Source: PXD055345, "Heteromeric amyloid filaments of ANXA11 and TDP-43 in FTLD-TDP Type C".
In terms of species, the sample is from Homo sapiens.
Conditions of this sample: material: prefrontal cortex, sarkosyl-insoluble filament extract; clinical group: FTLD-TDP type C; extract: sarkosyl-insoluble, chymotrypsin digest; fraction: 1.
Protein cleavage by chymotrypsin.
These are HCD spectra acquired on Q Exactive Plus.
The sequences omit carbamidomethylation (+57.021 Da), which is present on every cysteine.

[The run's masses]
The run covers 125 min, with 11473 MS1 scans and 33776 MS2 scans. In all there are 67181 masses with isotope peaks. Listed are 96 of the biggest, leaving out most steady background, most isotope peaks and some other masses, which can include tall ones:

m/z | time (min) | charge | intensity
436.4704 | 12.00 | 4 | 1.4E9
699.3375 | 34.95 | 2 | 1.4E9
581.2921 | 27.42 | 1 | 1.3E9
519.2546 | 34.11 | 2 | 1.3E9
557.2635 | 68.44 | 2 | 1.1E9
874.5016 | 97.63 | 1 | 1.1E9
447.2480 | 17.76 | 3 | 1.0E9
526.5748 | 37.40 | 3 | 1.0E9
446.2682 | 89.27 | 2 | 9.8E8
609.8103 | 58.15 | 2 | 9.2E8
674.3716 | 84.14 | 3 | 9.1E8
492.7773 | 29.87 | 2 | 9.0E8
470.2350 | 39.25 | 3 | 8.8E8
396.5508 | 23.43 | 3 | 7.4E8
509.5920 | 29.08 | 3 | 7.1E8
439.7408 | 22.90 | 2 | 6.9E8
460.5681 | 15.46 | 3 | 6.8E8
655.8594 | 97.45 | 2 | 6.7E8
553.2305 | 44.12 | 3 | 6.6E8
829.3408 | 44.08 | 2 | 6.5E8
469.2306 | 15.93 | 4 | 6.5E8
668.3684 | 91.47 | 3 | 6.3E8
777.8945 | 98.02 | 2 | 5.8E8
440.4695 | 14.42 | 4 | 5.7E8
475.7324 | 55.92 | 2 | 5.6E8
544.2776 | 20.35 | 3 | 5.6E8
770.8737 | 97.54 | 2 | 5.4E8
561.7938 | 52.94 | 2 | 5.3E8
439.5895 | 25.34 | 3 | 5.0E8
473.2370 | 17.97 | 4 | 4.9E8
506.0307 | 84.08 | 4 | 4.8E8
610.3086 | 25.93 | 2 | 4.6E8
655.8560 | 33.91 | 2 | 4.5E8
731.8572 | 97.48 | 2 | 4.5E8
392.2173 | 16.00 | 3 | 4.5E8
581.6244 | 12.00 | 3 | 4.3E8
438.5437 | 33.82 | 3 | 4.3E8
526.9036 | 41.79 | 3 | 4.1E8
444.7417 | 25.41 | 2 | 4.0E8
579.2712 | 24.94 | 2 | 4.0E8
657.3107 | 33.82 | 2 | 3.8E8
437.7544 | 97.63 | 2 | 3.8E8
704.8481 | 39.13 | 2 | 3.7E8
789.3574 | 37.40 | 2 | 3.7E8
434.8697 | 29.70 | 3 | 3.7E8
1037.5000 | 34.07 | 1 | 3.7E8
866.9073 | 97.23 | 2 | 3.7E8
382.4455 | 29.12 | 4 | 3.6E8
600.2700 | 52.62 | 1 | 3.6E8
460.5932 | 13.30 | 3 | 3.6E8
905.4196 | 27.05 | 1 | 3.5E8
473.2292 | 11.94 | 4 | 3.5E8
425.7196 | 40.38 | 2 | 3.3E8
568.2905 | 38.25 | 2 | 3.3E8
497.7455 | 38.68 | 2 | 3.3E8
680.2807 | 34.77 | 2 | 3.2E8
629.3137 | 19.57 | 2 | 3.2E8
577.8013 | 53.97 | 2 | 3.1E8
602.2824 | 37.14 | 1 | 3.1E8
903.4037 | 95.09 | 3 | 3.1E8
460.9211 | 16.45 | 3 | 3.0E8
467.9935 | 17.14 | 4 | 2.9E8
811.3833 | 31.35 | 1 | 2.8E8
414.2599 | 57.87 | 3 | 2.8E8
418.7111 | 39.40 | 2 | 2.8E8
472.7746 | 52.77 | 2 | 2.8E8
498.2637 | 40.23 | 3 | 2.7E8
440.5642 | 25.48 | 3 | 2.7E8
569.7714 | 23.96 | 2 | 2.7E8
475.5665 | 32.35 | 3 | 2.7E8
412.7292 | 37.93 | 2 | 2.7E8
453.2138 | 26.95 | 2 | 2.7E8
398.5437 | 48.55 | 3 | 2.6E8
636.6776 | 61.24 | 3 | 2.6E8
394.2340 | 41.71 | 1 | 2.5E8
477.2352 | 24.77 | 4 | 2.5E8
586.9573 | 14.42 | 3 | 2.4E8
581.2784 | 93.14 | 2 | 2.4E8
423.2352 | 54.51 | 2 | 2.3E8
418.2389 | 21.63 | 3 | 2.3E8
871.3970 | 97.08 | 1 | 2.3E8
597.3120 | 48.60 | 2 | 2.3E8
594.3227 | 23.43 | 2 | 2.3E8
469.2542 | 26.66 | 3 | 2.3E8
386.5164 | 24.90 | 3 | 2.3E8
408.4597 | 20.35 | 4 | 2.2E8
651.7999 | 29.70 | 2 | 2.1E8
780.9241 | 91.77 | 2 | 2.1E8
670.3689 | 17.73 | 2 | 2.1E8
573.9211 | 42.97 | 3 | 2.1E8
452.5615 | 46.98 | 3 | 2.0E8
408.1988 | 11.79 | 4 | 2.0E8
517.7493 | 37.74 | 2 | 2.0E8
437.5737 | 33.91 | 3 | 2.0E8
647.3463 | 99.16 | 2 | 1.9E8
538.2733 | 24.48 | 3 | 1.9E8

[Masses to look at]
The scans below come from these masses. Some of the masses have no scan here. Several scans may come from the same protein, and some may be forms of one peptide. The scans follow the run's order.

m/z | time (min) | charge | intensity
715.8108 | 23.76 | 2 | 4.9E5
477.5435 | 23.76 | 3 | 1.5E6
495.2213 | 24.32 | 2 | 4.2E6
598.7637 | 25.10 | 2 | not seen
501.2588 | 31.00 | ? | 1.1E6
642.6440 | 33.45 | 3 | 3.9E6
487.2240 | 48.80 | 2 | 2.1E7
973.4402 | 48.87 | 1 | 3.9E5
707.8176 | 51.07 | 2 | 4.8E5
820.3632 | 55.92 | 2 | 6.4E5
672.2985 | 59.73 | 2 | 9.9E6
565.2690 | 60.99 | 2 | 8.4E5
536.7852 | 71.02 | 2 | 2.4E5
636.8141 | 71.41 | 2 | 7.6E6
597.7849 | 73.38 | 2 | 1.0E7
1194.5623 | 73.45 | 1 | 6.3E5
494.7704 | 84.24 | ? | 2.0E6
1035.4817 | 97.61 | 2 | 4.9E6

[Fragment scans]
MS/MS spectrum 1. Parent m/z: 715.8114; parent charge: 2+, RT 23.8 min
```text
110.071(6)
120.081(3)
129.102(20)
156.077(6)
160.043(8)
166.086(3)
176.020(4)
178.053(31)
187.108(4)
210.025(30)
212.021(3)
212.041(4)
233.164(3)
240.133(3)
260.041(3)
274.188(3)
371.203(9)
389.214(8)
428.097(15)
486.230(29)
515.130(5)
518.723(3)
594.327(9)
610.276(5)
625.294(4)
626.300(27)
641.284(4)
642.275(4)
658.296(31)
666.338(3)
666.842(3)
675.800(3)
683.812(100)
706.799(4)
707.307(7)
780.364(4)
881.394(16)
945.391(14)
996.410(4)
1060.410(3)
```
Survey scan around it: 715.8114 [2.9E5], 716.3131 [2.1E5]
Plausible peptides:
  DVRDSM[Oxidation]CRQTF, 0.99
Protein: Guanine nucleotide-binding protein G(I)/G(S)/G(T) subunit beta-2 (GNB2, P62879)
Assigned peaks: y1 (166.086), y7 (945.391), y8 (1060.410), y10^2+ (658.296), b3 (371.203), b4 (486.230), b8^2+ (518.723), y7-64 (881.394), y10-64^2+ (626.300), a2 (187.108), prec-64^2+ (683.812), prec-18^2+ (706.799), immonium F (120.081)

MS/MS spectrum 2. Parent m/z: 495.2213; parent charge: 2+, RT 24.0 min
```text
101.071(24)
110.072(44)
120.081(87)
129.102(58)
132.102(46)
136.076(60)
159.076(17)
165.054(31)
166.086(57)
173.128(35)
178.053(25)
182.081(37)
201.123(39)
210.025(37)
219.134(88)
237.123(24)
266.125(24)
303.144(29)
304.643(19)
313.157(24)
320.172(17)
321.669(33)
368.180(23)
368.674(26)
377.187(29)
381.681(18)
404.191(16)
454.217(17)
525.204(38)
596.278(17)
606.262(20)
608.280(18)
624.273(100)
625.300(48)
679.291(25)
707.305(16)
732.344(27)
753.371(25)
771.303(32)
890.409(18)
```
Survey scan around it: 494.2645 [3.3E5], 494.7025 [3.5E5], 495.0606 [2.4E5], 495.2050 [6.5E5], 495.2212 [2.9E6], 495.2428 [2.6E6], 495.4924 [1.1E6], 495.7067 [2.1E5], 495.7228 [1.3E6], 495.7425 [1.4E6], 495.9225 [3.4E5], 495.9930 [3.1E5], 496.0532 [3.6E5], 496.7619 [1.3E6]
Plausible peptides:
  AGHSGDVM[Oxidation]SL, 0.99
Protein: Guanine nucleotide-binding protein G(I)/G(S)/G(T) subunit beta-2 (GNB2, P62879)
Assigned peaks: y1 (132.102), y2 (219.134), b3 (266.125), b6 (525.204), b7 (624.273), b8 (771.303), y2-18 (201.123), b7-18 (606.262), a2 (101.071), a7 (596.278), immonium H (110.072)

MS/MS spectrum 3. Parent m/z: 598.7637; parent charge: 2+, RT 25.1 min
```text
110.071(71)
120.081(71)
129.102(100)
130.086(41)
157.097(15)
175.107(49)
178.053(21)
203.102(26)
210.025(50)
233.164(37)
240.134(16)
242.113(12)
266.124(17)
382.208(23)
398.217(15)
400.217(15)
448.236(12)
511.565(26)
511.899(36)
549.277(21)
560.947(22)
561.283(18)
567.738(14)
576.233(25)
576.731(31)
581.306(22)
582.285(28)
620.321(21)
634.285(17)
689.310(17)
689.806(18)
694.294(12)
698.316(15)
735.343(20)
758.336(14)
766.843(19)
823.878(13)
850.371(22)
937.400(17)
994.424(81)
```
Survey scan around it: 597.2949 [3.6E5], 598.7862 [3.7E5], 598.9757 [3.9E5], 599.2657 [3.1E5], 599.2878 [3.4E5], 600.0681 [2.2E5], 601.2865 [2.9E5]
Plausible peptides:
  TTGSDDATCRL, 0.99
Protein: Guanine nucleotide-binding protein G(I)/G(S)/G(T) subunit beta-2 (GNB2, P62879)
Assigned peaks: y3 (448.236), y4 (549.277), y5 (620.321), y6 (735.343), y7 (850.371), y8 (937.400), y9 (994.424), b2 (203.102), b3-18 (242.113), a2 (175.107)

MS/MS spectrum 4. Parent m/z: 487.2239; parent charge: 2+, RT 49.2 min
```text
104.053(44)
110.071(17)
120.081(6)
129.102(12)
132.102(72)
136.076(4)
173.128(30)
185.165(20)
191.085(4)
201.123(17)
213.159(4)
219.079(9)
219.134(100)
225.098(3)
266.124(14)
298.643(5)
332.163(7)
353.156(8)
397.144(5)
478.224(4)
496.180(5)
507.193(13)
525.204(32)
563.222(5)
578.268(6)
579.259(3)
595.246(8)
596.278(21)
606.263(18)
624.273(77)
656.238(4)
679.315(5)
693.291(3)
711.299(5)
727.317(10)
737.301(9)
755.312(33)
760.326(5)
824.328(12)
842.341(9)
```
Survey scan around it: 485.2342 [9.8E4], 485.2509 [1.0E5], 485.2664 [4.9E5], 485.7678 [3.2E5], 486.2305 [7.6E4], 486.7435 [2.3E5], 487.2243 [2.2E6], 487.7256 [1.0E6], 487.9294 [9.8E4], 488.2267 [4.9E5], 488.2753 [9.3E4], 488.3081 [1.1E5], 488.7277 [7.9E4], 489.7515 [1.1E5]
Against scan 2, this peptide measures about 15.99 Da lighter. The peaks in common include scan 2's b3, b6, b7, y1 and y2. Moved by the same mass: that scan's b8 to 755.312.
Plausible peptides:
  AGHSGDVMSL, 0.99
Protein: Guanine nucleotide-binding protein G(I)/G(S)/G(T) subunit beta-2 (GNB2, P62879)
Assigned peaks: y1 (132.102), y2 (219.134), b3 (266.124), b4 (353.156), b6 (525.204), b7 (624.273), b8 (755.312), b9 (842.341), y2-18 (201.123), y3-18 (332.163), b6-18 (507.193), b7-18 (606.263), b8-18 (737.301), b9-18 (824.328), a7 (596.278), a8 (727.317), int MS-28 (191.085), int MS (219.079), int HS (225.098), int HSGD (397.144), immonium M (104.053), immonium H (110.071)

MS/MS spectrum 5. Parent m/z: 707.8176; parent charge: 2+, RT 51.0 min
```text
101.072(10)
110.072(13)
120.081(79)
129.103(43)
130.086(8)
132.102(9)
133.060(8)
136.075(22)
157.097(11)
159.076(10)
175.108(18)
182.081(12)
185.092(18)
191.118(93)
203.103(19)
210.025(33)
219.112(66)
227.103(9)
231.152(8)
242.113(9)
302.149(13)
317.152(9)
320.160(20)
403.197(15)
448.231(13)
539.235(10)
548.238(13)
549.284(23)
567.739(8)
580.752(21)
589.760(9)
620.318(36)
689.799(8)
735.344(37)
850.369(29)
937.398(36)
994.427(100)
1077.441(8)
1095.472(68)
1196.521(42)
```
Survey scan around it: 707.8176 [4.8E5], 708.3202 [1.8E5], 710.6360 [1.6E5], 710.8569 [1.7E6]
Compared with scan 3, the neutral mass is about 218.11 Da heavier. Shared peaks include scan 3's y3, y4, y5, y6, y7, y8 and y9.
Plausible peptides:
  AFTTGSDDATCRL, 0.99
Protein: Guanine nucleotide-binding protein G(I)/G(S)/G(T) subunit beta-2 (GNB2, P62879)
Assigned peaks: y1 (132.102), y3 (448.231), y4 (549.284), y5 (620.318), y6 (735.344), y7 (850.369), y8 (937.398), y9 (994.427), y10 (1095.472), y10^2+ (548.238), y11 (1196.521), b2 (219.112), b3 (320.160), y10-18^2+ (539.235), y11-18^2+ (589.760), b3-18 (302.149), b4-18 (403.197), a2 (191.118), int TG (159.076), int TT-28 (175.108), int TT-18 (185.092), int TT (203.103), immonium F (120.081)

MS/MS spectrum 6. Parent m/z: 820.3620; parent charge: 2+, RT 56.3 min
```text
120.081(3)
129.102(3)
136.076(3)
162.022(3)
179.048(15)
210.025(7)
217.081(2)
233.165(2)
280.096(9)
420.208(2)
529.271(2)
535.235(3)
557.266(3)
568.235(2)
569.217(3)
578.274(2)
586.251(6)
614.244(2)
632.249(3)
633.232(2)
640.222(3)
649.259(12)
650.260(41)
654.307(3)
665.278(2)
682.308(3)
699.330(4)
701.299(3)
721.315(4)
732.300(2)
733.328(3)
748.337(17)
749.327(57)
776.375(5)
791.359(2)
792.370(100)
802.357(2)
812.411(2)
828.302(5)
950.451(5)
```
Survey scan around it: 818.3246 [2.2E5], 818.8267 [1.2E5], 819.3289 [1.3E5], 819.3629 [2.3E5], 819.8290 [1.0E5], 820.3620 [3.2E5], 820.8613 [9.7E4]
Plausible peptides:
  LDDNQIITSSGDTTC, 0.90
Protein: Guanine nucleotide-binding protein G(I)/G(S)/G(T) subunit beta-2 (GNB2, P62879)
Assigned peaks: y1 (179.048), y2 (280.096), y6 (640.222), y8 (828.302), b5 (586.251), b6 (699.330), b7 (812.411), b5-18 (568.235), b5-17 (569.217), b6-17 (682.308)

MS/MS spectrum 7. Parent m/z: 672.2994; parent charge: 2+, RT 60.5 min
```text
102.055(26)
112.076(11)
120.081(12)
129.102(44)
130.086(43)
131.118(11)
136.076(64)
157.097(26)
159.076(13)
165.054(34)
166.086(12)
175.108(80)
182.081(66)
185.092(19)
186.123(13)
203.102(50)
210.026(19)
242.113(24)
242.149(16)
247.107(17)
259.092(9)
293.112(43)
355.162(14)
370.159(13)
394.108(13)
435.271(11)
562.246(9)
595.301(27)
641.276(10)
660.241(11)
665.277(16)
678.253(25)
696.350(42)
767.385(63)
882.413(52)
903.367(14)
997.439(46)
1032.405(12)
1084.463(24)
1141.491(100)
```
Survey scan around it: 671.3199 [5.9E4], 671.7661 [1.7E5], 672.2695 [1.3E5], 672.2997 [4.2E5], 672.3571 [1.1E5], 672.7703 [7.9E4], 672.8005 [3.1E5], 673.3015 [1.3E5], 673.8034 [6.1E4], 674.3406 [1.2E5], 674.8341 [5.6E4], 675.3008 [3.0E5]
Compared with scan 3, this peptide measures about 147.07 Da heavier. The peaks in common include scan 3's b2. Moved by the same mass: scan 3's y3 to 595.301 (y4 here), y4 to 696.350 (y5 here), y5 to 767.385 (y6 here), y6 to 882.413 (y7 here), y7 to 997.439 (y8 here).
Plausible peptides:
  TTGSDDATCRLF, 0.99
Protein: Guanine nucleotide-binding protein G(I)/G(S)/G(T) subunit beta-2 (GNB2, P62879)
Assigned peaks: y1 (166.086), y3 (435.271), y4 (595.301), y5 (696.350), y6 (767.385), y7 (882.413), y8 (997.439), y9 (1084.463), y10 (1141.491), b2 (203.102), y10-18^2+ (562.246), b2-18 (185.092), b3-18 (242.113), a2 (175.108), int TG (159.076), immonium F (120.081)

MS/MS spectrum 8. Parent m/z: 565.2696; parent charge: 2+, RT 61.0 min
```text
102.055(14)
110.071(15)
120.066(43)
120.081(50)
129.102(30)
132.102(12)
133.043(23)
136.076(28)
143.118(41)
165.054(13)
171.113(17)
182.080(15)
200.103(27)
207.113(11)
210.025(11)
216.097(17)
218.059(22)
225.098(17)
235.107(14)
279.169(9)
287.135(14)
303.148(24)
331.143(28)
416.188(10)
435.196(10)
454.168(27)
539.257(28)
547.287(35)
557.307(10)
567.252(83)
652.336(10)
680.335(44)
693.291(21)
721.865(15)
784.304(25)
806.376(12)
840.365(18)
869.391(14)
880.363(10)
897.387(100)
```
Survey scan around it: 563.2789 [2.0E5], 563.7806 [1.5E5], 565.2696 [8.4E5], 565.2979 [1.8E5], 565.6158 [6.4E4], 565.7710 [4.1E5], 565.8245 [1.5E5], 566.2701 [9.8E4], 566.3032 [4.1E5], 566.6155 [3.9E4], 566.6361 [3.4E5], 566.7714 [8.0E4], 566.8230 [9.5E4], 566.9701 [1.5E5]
Plausible peptides:
  SHDNIICGIT, 0.99
Protein: Guanine nucleotide-binding protein G(I)/G(S)/G(T) subunit beta-2 (GNB2, P62879) (or a close relative)
Assigned peaks: y1 (120.066), b2 (225.098), b4 (454.168), b5 (567.252), b6 (680.335), b7 (840.365), b8 (897.387), y1-18 (102.055), b8-17 (880.363), a5 (539.257), a6 (652.336), a8 (869.391), int ICG (331.143), immonium H (110.071), immonium C(cam) (133.043)

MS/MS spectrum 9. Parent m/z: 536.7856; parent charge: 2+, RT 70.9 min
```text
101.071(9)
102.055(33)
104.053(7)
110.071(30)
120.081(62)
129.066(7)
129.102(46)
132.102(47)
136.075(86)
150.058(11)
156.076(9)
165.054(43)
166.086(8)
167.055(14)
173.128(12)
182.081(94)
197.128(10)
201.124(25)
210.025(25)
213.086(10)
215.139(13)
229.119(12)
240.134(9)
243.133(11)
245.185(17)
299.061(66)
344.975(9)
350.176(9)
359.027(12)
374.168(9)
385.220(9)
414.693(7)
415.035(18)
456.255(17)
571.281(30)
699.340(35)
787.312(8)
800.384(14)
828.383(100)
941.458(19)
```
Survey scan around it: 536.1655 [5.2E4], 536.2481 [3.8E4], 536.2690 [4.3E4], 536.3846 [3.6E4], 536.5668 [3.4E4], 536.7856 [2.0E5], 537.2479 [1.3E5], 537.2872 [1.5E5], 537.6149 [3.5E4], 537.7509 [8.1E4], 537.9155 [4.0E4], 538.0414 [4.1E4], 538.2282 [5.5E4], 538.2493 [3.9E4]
Plausible peptides:
  DLRADQELL, 0.80
  DLRADQELI, 0.15
Protein: Guanine nucleotide-binding protein G(I)/G(S)/G(T) subunit beta-2 (GNB2, P62879) (or a close relative)
Assigned peaks (best match): y1 (132.102), y2 (245.185), b2 (229.119), b3 (385.220), b4 (456.255), b5 (571.281), b6 (699.340), b6^2+ (350.176), b7 (828.383), b7^2+ (414.693), b8 (941.458), a2 (201.124), a7 (800.384), immonium Q (101.071), immonium E (102.055)

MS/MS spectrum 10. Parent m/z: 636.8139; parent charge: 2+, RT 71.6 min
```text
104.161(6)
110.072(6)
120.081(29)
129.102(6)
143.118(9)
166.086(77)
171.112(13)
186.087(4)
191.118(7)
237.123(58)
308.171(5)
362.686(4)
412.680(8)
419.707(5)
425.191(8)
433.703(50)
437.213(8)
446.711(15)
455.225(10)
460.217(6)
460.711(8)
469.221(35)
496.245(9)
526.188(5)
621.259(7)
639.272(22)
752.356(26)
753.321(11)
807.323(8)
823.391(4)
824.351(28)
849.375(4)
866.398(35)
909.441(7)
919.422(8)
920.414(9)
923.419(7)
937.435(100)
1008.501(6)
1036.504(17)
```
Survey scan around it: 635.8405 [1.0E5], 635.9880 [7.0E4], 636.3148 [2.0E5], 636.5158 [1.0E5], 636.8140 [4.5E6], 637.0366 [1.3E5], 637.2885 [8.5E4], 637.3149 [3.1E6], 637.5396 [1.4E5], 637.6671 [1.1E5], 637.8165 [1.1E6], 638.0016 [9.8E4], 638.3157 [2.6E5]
Plausible peptides:
  IGHESDINAVAF, 0.99
Protein: Guanine nucleotide-binding protein G(I)/G(S)/G(T) subunit beta-2 (GNB2, P62879)
Assigned peaks: y1 (166.086), y2 (237.123), b2 (171.112), b3 (308.171), b4 (437.213), b6 (639.272), b7 (752.356), b8 (866.398), b8^2+ (433.703), b9 (937.435), b9^2+ (469.221), b10 (1036.504), b6-18 (621.259), b8-17 (849.375), b8-17^2+ (425.191), b9-18 (919.422), b9-17 (920.414), b9-18^2+ (460.217), b9-17^2+ (460.711), a2 (143.118), a9 (909.441), int NA (186.087), immonium H (110.072), immonium F (120.081)

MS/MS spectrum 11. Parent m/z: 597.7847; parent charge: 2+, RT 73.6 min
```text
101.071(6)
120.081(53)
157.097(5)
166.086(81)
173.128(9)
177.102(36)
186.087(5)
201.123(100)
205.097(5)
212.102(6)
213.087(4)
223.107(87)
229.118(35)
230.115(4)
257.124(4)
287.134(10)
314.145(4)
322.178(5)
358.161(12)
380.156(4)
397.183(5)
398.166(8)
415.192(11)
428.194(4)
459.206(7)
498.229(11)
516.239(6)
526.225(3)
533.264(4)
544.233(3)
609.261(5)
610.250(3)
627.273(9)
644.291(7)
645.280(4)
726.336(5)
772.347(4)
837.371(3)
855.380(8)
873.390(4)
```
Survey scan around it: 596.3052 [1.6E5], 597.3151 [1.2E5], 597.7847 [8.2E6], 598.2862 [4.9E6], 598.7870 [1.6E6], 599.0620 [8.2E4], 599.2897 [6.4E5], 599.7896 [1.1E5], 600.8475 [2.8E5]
Plausible peptides:
  DIETGQQTVGF, 0.99
Protein: Guanine nucleotide-binding protein G(I)/G(S)/G(T) subunit beta-2 (GNB2, P62879)
Assigned peaks: y1 (166.086), y2 (223.107), y3 (322.178), b2 (229.118), b3 (358.161), b4 (459.206), b5 (516.239), b6 (644.291), b7 (772.347), b8 (873.390), y2-18 (205.097), y5-18 (533.264), b5-18 (498.229), b6-17 (627.273), b8-18 (855.380), a2 (201.123), int VG (157.097), int GQ (186.087), int QT-18 (212.102), int QT (230.115), int QQ (257.124), int TGQ (287.134), int GQQ (314.145), int TGQQ (415.192), immonium Q (101.071), immonium F (120.081)

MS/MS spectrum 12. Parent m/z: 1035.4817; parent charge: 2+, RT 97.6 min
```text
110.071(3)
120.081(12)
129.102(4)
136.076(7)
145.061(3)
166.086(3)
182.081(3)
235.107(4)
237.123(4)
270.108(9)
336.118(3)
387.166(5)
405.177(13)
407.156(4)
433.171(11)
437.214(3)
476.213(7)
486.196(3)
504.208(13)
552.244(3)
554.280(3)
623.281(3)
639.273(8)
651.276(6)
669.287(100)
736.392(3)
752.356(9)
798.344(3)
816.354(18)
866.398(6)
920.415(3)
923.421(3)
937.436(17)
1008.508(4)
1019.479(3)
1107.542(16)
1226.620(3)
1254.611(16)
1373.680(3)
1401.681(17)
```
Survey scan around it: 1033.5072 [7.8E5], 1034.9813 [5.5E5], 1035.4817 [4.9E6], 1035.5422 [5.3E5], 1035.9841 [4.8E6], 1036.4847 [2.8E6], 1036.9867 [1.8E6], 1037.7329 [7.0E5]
Against scan 10, the neutral mass is about 797.34 Da heavier. Shared peaks include that scan's b4, b6, b7, b8, b9, y1 and y2.
Plausible peptides:
  IGHESDINAVAFFPN[Deamidated]GYAF, 0.95
Protein: Guanine nucleotide-binding protein G(I)/G(S)/G(T) subunit beta-2 (GNB2, P62879)
Assigned peaks: y1 (166.086), y2 (237.123), y6 (669.287), y7 (816.354), b4 (437.214), b6 (639.273), b7 (752.356), b8 (866.398), b9 (937.436), b11 (1107.542), b11^2+ (554.280), b12 (1254.611), b13 (1401.681), b9-17 (920.415), b10-17 (1019.479), a12 (1226.620), a13 (1373.680), int YA (235.107), int PN[Deamidated]G (270.108), int N[Deamidated]GY (336.118), int N[Deamidated]GYA (407.156), int PN[Deamidated]GY (433.171), int PN[Deamidated]GYA (504.208), immonium H (110.071), immonium F (120.081), immonium Y (136.076)

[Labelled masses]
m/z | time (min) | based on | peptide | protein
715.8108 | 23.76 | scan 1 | DVRDSM[Oxidation]CRQTF | GNB2
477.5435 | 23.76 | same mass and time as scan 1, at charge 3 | DVRDSM[Oxidation]CRQTF | GNB2
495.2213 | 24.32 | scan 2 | AGHSGDVM[Oxidation]SL | GNB2
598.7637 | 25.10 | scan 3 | TTGSDDATCRL | GNB2
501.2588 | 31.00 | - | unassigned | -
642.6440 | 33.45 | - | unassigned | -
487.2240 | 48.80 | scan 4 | AGHSGDVMSL | GNB2
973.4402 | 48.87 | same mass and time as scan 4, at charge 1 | AGHSGDVMSL | GNB2
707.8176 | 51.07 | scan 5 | AFTTGSDDATCRL | GNB2
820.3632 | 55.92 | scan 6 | LDDNQIITSSGDTTC | GNB2
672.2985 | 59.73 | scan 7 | TTGSDDATCRLF | GNB2
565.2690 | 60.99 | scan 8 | SHDNIICGIT | GNB2 (or a close relative)
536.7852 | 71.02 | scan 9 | DLRADQELL (I or L uncertain) | GNB2 (or a close relative)
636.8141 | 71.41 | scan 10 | IGHESDINAVAF | GNB2
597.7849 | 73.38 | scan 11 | DIETGQQTVGF | GNB2
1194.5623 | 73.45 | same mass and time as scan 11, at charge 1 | DIETGQQTVGF | GNB2
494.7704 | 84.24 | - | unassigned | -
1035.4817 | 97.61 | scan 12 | IGHESDINAVAFFPN[Deamidated]GYAF | GNB2

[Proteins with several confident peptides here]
- Scans 1, 2, 3, 4, 5, 6, 7, 8, 9, 10, 11 and 12: 11 peptides of Guanine nucleotide-binding protein G(I)/G(S)/G(T) subunit beta-2 (GNB2, P62879). These scans cover residues 152-166, 170-190, 212-262 and 265-274 of its 340 residues. 2 of the peptides could also come from a close relative.